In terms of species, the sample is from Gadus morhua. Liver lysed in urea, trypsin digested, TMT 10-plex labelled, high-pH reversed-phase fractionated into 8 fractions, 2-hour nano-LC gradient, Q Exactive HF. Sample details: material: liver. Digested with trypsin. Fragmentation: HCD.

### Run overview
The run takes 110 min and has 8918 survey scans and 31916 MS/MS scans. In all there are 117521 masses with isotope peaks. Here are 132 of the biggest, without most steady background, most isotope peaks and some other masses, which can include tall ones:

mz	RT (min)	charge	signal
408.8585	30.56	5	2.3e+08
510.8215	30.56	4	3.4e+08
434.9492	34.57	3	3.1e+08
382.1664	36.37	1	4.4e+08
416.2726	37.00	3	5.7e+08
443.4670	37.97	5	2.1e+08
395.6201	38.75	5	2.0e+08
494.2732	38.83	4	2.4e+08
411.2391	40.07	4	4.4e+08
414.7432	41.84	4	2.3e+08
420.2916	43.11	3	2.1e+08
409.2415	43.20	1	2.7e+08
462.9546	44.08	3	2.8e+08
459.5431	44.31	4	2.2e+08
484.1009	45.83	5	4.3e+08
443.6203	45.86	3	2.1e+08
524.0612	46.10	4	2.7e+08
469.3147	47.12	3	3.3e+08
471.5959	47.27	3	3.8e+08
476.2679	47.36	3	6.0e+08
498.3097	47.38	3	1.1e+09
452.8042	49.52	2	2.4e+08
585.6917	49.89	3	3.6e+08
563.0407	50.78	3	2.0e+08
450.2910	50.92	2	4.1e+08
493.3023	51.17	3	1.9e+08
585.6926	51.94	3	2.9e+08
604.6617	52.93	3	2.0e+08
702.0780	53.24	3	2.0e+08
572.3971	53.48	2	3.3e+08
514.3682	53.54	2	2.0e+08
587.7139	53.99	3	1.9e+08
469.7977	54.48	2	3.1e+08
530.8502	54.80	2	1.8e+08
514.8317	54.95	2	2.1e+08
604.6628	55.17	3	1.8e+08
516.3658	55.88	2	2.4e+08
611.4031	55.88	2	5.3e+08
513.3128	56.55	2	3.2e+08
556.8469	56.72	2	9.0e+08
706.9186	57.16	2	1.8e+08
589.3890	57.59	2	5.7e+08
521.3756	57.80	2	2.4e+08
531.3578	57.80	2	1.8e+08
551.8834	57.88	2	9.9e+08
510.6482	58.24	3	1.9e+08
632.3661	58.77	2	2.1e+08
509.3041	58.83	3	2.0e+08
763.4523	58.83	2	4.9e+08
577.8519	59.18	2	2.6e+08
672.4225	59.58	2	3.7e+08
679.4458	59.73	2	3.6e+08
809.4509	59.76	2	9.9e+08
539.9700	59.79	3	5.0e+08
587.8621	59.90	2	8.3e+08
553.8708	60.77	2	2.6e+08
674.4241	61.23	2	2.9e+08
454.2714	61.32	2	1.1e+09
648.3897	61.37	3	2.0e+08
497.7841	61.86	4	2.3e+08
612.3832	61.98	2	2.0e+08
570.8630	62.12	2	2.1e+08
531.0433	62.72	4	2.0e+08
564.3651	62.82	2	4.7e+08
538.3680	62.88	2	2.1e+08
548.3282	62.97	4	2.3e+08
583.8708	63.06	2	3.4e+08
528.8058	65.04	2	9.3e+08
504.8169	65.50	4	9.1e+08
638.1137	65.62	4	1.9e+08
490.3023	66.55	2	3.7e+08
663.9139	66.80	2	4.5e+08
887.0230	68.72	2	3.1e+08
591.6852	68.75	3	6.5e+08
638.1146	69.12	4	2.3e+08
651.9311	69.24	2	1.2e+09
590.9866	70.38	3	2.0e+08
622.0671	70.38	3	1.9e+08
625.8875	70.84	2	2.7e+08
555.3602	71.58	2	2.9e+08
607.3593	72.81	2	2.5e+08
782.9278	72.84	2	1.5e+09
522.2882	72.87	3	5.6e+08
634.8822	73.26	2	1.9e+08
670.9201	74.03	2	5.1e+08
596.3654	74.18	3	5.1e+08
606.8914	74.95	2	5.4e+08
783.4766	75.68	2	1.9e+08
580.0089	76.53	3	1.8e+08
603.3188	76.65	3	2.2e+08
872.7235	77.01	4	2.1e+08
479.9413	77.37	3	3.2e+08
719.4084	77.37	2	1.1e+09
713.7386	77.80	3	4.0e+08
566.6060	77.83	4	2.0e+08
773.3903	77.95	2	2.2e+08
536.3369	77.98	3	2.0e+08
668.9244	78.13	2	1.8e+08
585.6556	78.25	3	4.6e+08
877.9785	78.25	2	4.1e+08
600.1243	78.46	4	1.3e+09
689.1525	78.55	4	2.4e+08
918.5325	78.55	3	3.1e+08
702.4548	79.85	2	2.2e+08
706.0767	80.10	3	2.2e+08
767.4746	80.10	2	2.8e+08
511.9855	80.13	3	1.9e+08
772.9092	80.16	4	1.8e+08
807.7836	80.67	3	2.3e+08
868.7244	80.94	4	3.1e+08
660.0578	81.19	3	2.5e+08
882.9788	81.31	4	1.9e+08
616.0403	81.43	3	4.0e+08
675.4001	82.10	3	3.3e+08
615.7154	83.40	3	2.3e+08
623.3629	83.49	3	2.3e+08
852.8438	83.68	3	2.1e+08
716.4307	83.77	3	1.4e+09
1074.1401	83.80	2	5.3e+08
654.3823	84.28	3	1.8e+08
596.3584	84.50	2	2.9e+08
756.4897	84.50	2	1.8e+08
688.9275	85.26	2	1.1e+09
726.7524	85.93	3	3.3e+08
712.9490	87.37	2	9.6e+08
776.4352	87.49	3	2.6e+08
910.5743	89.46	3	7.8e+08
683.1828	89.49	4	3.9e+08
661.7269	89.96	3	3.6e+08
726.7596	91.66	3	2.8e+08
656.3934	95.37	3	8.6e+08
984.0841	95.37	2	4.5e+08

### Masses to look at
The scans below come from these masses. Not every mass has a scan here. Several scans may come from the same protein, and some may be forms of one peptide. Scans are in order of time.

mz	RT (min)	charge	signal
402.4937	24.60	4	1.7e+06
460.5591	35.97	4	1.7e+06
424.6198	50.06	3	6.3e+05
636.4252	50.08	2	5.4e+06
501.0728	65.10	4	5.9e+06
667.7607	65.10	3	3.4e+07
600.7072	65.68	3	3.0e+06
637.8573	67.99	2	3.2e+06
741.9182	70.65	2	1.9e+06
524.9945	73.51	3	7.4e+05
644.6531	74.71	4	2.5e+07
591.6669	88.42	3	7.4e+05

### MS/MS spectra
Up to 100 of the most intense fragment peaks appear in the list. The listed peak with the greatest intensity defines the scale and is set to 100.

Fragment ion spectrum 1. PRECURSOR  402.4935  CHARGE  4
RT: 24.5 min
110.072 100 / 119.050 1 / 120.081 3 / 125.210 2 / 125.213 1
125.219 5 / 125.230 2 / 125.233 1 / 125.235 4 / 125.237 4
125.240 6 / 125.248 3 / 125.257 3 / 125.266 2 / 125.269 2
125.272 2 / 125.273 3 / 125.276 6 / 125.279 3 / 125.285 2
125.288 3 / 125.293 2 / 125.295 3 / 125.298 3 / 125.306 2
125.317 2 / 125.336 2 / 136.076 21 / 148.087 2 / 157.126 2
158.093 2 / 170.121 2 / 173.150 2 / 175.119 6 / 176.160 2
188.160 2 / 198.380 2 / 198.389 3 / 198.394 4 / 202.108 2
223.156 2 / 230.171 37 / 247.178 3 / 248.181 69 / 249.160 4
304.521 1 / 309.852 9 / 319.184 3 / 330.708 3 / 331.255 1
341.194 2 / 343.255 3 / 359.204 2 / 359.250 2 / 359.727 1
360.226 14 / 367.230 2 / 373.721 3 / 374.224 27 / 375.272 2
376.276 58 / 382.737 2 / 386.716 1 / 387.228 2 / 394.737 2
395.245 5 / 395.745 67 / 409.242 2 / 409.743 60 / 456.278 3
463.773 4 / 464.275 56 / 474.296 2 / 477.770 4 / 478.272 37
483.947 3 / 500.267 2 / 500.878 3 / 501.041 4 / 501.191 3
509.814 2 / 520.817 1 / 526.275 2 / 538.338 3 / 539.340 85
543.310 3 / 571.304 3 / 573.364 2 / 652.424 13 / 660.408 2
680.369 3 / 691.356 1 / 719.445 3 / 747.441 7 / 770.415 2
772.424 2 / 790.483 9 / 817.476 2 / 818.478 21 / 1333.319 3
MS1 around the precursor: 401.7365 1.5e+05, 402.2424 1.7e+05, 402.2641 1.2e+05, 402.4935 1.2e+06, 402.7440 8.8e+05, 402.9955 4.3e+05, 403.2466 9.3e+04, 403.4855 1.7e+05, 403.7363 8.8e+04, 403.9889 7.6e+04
First choice: [+229.1629]-K[+229.1629]DSASFHK[+229.1629] (doubtful)
From: Brain-enriched guanylate kinase-associated protein (begain, A0A8C5FCU9), if the peptide is right
Assigned peaks:
mz,ion
376.276,y1
660.408,y3
330.708,y3++
747.441,y4
374.224,y4++
818.478,y5
409.743,y5++
359.250,y1-NH3
110.072,imm. H
120.081,imm. F
230.171,tag ion

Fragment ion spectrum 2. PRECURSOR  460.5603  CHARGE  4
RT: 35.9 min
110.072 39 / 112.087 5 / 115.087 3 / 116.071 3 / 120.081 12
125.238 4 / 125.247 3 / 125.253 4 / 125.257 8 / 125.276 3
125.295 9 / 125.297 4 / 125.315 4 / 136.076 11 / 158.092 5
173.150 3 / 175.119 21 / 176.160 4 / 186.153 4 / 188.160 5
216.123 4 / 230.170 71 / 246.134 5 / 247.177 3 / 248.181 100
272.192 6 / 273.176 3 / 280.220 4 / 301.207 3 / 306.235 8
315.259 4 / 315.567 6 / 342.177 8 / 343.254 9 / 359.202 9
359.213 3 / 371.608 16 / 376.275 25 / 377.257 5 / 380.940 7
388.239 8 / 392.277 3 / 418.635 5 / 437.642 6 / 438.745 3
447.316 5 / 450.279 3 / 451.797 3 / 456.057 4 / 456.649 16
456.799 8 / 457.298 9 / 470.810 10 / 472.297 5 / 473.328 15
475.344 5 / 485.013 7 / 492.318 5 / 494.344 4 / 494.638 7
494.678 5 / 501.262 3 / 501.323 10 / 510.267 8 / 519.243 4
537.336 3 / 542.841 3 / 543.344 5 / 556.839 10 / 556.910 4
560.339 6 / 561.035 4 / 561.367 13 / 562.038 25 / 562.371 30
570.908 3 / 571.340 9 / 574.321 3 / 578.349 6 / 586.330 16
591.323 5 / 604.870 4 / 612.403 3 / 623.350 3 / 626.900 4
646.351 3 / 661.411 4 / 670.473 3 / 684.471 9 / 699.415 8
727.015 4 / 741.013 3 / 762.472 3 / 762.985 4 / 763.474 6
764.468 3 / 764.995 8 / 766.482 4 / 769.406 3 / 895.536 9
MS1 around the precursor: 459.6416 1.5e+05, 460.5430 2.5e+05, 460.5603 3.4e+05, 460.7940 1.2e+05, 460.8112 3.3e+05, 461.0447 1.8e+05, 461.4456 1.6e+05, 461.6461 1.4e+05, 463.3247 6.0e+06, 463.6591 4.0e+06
First choice: [+229.1629]-K[+229.1629]K[+229.1629]PVLGGLPSR (leaning)
From: acetyl-CoA carboxylase (A0A8C5B1I9), if the peptide is right
Assigned peaks:
mz,ion
175.119,y1
359.202,y3
586.330,y6
699.415,y7
895.536,y9
626.900,y10++
315.567,b2+++
570.908,b4++
380.940,b4+++
418.635,b5+++
437.642,b6+++
684.471,b7++
456.649,b7+++
741.013,b8++
494.344,b8+++
158.092,y1-NH3
342.177,y3-NH3
456.057,precursor-H2O++++
112.087,imm. R-NH3
230.170,tag ion
494.678,b8+++ isotope

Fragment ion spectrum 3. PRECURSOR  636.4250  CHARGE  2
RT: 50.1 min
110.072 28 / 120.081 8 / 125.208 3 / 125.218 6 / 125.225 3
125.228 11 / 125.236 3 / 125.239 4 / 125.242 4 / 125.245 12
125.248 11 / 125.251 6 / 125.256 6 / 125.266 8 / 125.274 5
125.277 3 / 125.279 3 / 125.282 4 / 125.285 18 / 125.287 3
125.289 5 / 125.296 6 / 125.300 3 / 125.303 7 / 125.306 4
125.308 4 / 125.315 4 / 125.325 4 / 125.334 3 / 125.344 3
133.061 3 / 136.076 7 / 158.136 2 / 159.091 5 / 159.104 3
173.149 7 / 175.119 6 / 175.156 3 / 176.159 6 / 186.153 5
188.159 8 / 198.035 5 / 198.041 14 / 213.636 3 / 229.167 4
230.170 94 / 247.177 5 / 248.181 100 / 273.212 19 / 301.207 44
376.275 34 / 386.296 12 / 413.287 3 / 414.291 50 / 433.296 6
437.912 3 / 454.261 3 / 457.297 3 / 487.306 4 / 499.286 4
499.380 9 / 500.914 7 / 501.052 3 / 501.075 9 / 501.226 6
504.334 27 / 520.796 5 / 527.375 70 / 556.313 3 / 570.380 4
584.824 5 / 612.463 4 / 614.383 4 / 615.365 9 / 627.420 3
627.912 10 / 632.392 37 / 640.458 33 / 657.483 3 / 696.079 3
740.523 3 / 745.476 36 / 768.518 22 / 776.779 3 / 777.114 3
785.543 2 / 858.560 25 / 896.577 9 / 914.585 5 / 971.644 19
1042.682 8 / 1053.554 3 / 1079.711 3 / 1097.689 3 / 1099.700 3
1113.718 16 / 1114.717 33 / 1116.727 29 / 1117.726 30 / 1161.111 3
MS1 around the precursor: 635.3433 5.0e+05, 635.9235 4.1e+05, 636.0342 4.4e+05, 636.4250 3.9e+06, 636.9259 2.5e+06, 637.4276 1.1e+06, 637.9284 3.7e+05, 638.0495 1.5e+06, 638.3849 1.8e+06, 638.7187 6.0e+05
First choice: [+229.1629]-ALLIQQK[+229.1629] (confident)
From: Early endosome antigen 1 (EEA1, A0A8C5F4G0)
Assigned peaks:
mz,ion
376.275,y1
504.334,y2
632.392,y3
745.476,y4
858.560,y5
971.644,y6
301.207,b1
414.291,b2
527.375,b3
640.458,b4
768.518,b5
896.577,b6
487.306,y2-NH3
614.383,y3-H2O
615.365,y3-NH3
273.212,a1
386.296,a2
499.380,a3
612.463,a4
740.523,a5
627.420,precursor-H2O++
627.912,precursor-NH3++
230.170,tag ion

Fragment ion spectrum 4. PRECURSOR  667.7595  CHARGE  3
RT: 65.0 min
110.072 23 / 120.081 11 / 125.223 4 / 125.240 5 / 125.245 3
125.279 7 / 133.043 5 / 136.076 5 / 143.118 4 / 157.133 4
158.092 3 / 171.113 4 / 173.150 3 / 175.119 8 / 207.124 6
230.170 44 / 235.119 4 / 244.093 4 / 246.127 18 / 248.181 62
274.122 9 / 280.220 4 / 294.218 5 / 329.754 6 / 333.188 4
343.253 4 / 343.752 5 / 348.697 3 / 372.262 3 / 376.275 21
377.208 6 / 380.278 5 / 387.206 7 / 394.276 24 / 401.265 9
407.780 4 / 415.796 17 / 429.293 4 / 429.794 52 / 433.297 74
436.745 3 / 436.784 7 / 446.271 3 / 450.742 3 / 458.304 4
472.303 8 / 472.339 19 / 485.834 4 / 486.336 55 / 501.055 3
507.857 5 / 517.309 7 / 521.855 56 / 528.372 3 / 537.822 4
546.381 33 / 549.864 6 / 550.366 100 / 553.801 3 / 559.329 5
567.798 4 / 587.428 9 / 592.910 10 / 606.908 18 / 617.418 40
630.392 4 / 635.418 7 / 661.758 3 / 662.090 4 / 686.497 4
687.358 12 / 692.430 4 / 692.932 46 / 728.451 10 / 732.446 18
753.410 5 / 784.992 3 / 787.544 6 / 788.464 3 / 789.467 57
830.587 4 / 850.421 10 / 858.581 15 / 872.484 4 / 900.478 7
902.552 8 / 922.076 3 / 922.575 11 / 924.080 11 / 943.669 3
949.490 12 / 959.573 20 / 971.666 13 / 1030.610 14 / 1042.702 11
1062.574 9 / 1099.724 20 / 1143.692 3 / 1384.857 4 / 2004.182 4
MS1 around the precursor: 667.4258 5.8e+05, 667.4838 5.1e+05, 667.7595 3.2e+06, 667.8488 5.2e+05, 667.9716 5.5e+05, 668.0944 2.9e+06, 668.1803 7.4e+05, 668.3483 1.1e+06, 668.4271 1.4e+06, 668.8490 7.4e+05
First choice: [+229.1629]-K[+229.1629]VTALAGIGDALGK[+229.1629] (confident)
From: Nuclear receptor domain-containing protein (esrra, A0A8C5B0A0)
Assigned peaks:
mz,ion
376.275,y1
433.297,y2
546.381,y3
617.418,y4
732.446,y5
789.467,y6
902.552,y7
959.573,y8
1030.610,y9
1143.692,y10
587.428,b1
294.218,b1++
686.497,b2
343.752,b2++
787.544,b3
394.276,b3++
858.581,b4
429.794,b4++
971.666,b5
486.336,b5++
1042.702,b6
521.855,b6++
1099.724,b7
550.366,b7++
606.908,b8++
635.418,b9++
1384.857,b10
692.932,b10++
728.451,b11++
784.992,b12++
528.372,y3-H2O
830.587,a4
943.669,a5
661.758,precursor-H2O+++
662.090,precursor-NH3+++
143.118,GI-CO internal
171.113,GI internal
244.093,GDA internal
230.170,tag ion

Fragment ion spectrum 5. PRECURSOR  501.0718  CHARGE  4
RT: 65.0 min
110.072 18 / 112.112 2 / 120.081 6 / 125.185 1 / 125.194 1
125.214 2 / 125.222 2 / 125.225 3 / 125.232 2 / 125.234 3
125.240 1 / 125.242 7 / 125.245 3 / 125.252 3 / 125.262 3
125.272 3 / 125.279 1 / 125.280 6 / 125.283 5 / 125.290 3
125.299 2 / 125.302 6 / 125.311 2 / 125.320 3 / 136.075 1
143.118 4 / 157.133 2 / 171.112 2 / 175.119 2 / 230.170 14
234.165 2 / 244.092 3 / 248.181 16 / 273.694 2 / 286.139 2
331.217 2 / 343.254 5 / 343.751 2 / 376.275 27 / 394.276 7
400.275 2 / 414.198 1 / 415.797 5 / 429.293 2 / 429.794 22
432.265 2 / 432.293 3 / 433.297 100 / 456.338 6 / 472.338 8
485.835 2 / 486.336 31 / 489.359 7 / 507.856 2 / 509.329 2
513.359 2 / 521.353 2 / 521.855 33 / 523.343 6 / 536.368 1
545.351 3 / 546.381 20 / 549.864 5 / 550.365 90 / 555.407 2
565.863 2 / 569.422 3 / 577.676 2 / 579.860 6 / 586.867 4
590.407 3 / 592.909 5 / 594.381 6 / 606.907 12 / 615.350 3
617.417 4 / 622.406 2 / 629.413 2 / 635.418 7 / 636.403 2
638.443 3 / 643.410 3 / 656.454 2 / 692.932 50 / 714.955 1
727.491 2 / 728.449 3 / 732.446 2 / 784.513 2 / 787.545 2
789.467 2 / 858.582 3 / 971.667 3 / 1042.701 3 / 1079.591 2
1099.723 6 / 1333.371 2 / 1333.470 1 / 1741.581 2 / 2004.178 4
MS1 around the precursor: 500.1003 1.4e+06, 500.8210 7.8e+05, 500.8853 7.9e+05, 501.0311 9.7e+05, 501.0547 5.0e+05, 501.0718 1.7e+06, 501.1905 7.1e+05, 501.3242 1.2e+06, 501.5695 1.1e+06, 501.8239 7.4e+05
Same neutral mass as scan 4, in a different charge state and at about the same time. Shared peaks include scan 4's b10++, b11++, y1, y2, y3, y4, y5 and y6.
First choice: [+229.1629]-K[+229.1629]VTALAGIGDALGK[+229.1629] (confident)
From: Nuclear receptor domain-containing protein (esrra, A0A8C5B0A0)
Assigned peaks:
mz,ion
376.275,y1
433.297,y2
546.381,y3
273.694,y3++
617.417,y4
732.446,y5
789.467,y6
343.751,b2++
787.545,b3
394.276,b3++
858.582,b4
429.794,b4++
971.667,b5
486.336,b5++
1042.701,b6
521.855,b6++
1099.723,b7
550.365,b7++
606.907,b8++
635.418,b9++
692.932,b10++
728.449,b11++
143.118,GI-CO internal
171.112,GI internal
244.092,GDA internal
286.139,IGD internal
230.170,tag ion

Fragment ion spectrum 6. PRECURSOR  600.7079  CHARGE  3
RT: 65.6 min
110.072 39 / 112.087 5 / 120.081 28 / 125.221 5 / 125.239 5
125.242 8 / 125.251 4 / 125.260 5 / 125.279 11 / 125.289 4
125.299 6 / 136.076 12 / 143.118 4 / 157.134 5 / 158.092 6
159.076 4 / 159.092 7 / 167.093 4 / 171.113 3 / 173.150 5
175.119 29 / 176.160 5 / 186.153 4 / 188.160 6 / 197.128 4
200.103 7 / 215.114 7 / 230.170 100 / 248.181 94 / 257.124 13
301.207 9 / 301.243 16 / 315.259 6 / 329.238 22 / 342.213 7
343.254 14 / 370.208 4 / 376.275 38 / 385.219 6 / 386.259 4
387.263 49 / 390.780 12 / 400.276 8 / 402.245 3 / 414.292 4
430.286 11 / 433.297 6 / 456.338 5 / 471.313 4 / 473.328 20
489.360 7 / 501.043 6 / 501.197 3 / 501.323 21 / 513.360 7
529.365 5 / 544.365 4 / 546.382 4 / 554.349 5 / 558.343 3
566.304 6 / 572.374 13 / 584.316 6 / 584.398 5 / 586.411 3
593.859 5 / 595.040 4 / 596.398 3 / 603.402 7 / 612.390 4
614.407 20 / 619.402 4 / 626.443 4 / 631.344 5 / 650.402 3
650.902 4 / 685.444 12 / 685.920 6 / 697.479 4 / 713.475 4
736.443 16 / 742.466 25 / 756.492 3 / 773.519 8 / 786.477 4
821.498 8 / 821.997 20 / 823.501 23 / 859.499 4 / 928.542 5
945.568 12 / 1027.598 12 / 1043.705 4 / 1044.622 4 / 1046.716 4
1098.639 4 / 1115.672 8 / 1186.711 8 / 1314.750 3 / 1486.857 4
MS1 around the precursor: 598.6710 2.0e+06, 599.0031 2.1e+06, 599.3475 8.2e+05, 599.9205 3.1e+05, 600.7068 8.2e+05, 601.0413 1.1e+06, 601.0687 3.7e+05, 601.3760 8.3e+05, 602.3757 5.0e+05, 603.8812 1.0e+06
First choice: [+229.1629]-VTALAGIGDALGK[+229.1629]R (confident)
From: Nuclear receptor domain-containing protein (esrra, A0A8C5B0A0)
Assigned peaks:
mz,ion
175.119,y1
773.519,y5
387.263,y5++
945.568,y7
1115.672,y9
558.343,y9++
1186.711,y10
593.859,y10++
650.402,y11++
685.920,y12++
736.443,y13++
329.238,b1
430.286,b2
501.323,b3
614.407,b4
685.444,b5
742.466,b6
1027.598,b9
1098.639,b10
158.092,y1-NH3
572.374,y3-NH3
756.492,y5-NH3
928.542,y7-NH3
596.398,b4-H2O
301.243,a1
473.328,a3
586.411,a4
112.087,imm. R-NH3
230.170,tag ion
650.902,y11++ isotope

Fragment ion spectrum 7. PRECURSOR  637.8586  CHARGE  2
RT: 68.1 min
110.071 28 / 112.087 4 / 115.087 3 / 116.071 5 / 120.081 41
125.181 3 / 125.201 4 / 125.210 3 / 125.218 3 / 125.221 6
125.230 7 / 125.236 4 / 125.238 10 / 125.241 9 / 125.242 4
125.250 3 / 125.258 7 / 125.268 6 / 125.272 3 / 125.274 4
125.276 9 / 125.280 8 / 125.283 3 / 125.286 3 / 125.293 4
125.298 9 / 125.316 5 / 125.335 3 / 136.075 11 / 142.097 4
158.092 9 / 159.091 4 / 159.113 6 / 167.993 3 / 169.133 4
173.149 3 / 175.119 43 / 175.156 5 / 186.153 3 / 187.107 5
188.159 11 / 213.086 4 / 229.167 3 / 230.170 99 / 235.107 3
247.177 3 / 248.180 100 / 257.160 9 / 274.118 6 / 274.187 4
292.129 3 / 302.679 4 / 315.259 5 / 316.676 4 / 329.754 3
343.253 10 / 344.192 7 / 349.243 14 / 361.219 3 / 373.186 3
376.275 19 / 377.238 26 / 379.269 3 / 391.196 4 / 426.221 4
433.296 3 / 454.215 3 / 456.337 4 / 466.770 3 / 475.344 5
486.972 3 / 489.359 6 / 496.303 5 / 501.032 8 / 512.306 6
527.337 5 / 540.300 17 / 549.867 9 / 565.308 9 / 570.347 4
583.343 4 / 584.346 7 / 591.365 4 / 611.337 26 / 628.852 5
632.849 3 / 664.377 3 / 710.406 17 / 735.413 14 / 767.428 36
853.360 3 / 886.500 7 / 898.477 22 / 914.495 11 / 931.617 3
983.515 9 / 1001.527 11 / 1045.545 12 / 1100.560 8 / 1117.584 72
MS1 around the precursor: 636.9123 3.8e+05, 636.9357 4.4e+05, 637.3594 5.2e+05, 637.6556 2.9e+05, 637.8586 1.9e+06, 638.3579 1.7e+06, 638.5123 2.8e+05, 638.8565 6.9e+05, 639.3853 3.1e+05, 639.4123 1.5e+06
First choice: [+229.1629]-FYAVGFSVR (confident)
From: Vitelline membrane outer layer protein 1 homolog (LOC115554655, A0A8C5BBU4)
Assigned peaks:
mz,ion
175.119,y1
274.187,y2
361.219,y3
565.308,y5
664.377,y6
735.413,y7
898.477,y8
377.238,b1
540.300,b2
611.337,b3
710.406,b4
767.428,b5
914.495,b6
1001.527,b7
158.092,y1-NH3
257.160,y2-NH3
344.192,y3-NH3
983.515,b7-H2O
349.243,a1
512.306,a2
583.343,a3
886.500,a6
628.852,precursor-H2O++
274.118,GFS-H2O internal
292.129,GFS internal
391.196,YAVG internal
112.087,imm. R-NH3
120.081,imm. F
136.075,imm. Y
230.170,tag ion

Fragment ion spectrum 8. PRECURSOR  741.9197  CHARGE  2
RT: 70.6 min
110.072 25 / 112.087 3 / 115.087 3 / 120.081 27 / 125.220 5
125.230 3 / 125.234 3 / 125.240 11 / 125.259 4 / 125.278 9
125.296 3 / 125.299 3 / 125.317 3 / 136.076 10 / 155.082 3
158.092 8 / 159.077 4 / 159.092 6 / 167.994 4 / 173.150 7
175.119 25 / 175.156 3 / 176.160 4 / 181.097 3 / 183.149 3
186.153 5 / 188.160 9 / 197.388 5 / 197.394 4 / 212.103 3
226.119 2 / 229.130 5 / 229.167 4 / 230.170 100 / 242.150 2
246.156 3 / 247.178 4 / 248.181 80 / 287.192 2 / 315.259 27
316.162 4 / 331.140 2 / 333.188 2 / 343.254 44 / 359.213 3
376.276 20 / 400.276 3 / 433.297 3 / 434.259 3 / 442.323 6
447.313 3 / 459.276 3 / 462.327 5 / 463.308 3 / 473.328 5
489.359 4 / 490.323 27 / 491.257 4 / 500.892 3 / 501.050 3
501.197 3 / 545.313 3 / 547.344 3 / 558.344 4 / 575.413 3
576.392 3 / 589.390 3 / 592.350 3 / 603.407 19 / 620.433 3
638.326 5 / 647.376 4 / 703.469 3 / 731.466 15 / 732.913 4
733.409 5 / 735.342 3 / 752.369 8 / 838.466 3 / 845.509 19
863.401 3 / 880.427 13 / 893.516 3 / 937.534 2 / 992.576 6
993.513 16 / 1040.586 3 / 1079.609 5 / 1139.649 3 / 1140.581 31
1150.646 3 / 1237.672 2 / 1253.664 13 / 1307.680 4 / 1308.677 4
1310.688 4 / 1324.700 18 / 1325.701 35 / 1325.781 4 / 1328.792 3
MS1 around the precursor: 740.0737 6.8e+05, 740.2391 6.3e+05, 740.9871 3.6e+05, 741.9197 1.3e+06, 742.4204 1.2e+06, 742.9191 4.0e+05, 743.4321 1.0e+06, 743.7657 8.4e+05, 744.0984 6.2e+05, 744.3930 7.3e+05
First choice: [+229.1629]-LFLQNFSASAR (confident)
From: Parvalbumin (LOC115537726, A0A8C5FH27)
Assigned peaks:
mz,ion
175.119,y1
246.156,y2
333.188,y3
491.257,y5
638.326,y6
752.369,y7
880.427,y8
993.513,y9
1140.581,y10
343.254,b1
490.323,b2
603.407,b3
731.466,b4
845.509,b5
992.576,b6
1079.609,b7
1150.646,b8
1237.672,b9
158.092,y1-NH3
229.130,y2-NH3
316.162,y3-NH3
735.342,y7-NH3
863.401,y8-NH3
315.259,a1
462.327,a2
575.413,a3
703.469,a4
732.913,precursor-H2O++
733.409,precursor-NH3++
112.087,imm. R-NH3
120.081,imm. F
230.170,tag ion

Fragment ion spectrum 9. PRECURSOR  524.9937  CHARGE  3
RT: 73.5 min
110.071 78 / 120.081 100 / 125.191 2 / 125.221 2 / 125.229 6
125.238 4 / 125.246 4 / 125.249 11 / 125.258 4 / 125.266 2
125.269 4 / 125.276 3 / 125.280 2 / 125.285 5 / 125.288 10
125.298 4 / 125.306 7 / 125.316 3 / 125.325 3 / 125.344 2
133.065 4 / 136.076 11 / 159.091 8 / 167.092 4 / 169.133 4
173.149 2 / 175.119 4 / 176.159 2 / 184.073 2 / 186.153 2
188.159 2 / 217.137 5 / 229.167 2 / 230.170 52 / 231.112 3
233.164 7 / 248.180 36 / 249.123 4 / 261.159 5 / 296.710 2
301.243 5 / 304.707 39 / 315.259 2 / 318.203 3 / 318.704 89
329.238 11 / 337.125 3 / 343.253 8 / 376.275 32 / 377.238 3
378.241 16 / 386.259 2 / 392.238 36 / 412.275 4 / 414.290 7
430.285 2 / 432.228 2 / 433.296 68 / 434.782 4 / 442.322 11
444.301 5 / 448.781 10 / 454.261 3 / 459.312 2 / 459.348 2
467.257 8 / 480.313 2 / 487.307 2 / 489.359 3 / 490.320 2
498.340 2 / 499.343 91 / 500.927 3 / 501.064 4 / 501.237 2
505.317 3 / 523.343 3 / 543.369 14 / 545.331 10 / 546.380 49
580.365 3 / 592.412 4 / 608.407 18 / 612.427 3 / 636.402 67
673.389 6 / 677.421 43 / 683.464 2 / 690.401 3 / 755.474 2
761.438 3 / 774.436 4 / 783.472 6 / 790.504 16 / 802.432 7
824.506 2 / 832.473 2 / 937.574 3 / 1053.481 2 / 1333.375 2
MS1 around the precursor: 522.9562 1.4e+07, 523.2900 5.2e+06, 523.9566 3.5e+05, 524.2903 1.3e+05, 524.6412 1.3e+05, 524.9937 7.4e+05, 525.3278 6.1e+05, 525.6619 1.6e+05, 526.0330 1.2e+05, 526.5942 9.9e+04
First choice: [+229.1629]-VLGHFLMLGK[+229.1629] (confident)
From: Nuclear receptor domain-containing protein (esrra, A0A8C5B0A0)
Assigned peaks:
mz,ion
376.275,y1
433.296,y2
546.380,y3
677.421,y4
790.504,y5
937.574,y6
329.238,b1
442.322,b2
499.343,b3
636.402,b4
318.704,b4++
783.472,b5
392.238,b5++
448.781,b6++
301.243,a1
608.407,a4
755.474,a5
233.164,FL-CO internal
261.159,FL internal
110.071,imm. H
120.081,imm. F
230.170,tag ion

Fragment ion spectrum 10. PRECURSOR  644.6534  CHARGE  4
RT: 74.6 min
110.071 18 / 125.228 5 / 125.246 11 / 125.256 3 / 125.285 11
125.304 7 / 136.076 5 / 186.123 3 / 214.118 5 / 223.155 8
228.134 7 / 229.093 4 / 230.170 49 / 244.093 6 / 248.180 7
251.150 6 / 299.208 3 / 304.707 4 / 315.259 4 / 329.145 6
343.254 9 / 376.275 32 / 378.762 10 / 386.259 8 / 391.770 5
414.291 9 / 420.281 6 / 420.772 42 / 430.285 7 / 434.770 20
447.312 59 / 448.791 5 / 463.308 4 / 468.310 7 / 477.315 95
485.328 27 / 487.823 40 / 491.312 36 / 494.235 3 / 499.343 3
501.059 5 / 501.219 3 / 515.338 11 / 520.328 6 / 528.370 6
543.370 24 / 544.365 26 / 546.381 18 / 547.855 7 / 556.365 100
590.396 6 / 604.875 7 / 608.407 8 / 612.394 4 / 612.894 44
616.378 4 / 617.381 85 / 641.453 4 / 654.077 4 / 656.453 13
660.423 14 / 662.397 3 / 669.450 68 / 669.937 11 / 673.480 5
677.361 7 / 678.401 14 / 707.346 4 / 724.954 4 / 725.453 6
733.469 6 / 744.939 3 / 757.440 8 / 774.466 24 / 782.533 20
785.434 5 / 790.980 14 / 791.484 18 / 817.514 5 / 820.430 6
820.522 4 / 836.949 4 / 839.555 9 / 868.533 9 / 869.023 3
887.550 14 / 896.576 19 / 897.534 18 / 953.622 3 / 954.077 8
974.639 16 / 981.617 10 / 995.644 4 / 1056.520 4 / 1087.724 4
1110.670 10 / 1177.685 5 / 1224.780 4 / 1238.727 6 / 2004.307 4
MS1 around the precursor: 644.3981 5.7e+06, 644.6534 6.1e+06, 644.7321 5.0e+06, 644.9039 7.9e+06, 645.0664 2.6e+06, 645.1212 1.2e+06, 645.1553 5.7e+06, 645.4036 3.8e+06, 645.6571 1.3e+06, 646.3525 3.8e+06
First choice: [+229.1629]-LAAAILGGVDQIHIK[+229.1629]PGSK[+229.1629] (confident)
From: rRNA 2'-O-methyltransferase fibrillarin (FBL, A0A8C4Z926)
Assigned peaks:
mz,ion
376.275,y1
463.308,y2
520.328,y3
617.381,y4
974.639,y5
487.823,y5++
1087.724,y6
544.365,y6++
1224.780,y7
612.894,y7++
733.469,y9++
790.980,y10++
869.023,y12++
897.534,y13++
954.077,y14++
343.254,b1
414.291,b2
485.328,b3
556.365,b4
669.450,b5
782.533,b6
839.555,b7
896.576,b8
995.644,b9
1110.670,b10
1238.727,b11
744.939,b13++
223.155,y2-H2O++
724.954,y9-NH3++
315.259,a1
528.370,a4
641.453,a5
214.118,AAA internal
228.134,LGG internal
244.093,DQ internal
251.150,IH internal
329.145,GGVD internal
494.235,DQIH internal
608.407,HIK[+229.1629] internal
110.071,imm. H
230.170,tag ion
725.453,y9-NH3++ isotope
791.484,y10++ isotope

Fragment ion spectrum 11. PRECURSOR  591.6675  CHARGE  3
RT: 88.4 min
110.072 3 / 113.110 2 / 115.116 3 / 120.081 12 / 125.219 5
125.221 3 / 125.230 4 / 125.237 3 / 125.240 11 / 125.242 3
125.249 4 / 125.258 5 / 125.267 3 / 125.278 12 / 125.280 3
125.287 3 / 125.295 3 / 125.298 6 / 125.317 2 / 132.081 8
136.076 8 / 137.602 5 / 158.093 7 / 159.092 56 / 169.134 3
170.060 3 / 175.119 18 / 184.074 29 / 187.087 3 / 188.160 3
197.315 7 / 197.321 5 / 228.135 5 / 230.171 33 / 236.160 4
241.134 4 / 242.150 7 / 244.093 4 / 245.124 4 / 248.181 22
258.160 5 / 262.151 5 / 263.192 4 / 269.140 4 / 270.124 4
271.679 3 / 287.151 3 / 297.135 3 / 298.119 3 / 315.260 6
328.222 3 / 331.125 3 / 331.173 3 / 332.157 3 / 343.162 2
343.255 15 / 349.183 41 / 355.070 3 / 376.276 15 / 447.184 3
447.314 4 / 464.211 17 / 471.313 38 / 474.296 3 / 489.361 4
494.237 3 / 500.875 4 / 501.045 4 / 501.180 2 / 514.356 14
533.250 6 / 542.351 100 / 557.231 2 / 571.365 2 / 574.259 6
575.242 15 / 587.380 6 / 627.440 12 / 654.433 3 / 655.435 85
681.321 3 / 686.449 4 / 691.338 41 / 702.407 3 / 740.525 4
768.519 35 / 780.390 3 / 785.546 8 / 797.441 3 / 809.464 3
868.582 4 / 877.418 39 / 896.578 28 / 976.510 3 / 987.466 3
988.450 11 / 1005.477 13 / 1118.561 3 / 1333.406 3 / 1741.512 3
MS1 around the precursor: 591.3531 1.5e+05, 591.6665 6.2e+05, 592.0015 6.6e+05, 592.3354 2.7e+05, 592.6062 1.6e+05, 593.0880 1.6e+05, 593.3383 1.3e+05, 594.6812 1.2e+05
First choice: [+229.1629]-IQALLQWVQDSSR (confident)
From: Baculoviral IAP repeat containing 6 (BIRC6, A0A8C5F398)
Assigned peaks:
mz,ion
175.119,y1
262.151,y2
349.183,y3
464.211,y4
691.338,y6
877.418,y7
1005.477,y8
1118.561,y9
343.255,b1
471.313,b2
542.351,b3
655.435,b4
768.519,b5
896.578,b6
158.093,y1-NH3
245.124,y2-NH3
331.173,y3-H2O
332.157,y3-NH3
447.184,y4-NH3
574.259,y5-H2O
575.242,y5-NH3
987.466,y8-H2O
988.450,y8-NH3
494.237,y8-H2O++
315.260,a1
514.356,a3
627.440,a4
740.525,a5
868.582,a6
228.135,VQ internal
242.150,LQ internal
244.093,QD internal
331.125,QDS internal
343.162,VQD internal
159.092,imm. W
230.171,tag ion

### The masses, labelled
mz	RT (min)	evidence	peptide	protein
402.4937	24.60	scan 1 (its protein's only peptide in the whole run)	[+229.1629]-K[+229.1629]DSASFHK[+229.1629] (only a guess)	begain, if the peptide is right (rests on one peptide)
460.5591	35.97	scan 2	[+229.1629]-K[+229.1629]K[+229.1629]PVLGGLPSR (uncertain)	acetyl-CoA carboxylase (A0A8C5B1I9), if the peptide is right
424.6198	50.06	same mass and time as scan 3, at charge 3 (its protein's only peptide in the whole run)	[+229.1629]-ALLIQQK[+229.1629]	EEA1 (rests on one peptide)
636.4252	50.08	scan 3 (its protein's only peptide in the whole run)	[+229.1629]-ALLIQQK[+229.1629]	EEA1 (rests on one peptide)
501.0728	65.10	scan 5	[+229.1629]-K[+229.1629]VTALAGIGDALGK[+229.1629]	esrra
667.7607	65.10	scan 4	[+229.1629]-K[+229.1629]VTALAGIGDALGK[+229.1629]	esrra
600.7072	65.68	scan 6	[+229.1629]-VTALAGIGDALGK[+229.1629]R	esrra
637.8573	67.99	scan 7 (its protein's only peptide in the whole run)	[+229.1629]-FYAVGFSVR	Vitelline membrane outer layer protein 1 homolog (A0A8C5BBU4) (rests on one peptide)
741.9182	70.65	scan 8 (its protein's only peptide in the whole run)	[+229.1629]-LFLQNFSASAR	Parvalbumin (A0A8C5FH27) (rests on one peptide)
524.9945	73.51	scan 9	[+229.1629]-VLGHFLMLGK[+229.1629]	esrra
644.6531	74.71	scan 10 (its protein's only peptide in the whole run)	[+229.1629]-LAAAILGGVDQIHIK[+229.1629]PGSK[+229.1629]	FBL (rests on one peptide)
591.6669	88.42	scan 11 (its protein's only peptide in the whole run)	[+229.1629]-IQALLQWVQDSSR	BIRC6 (rests on one peptide)

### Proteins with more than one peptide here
- Scans 4, 5, 6 and 9: 3 peptides of Nuclear receptor domain-containing protein (esrra, A0A8C5B0A0). These scans cover residues 20-34 and 46-55 of its 471 residues.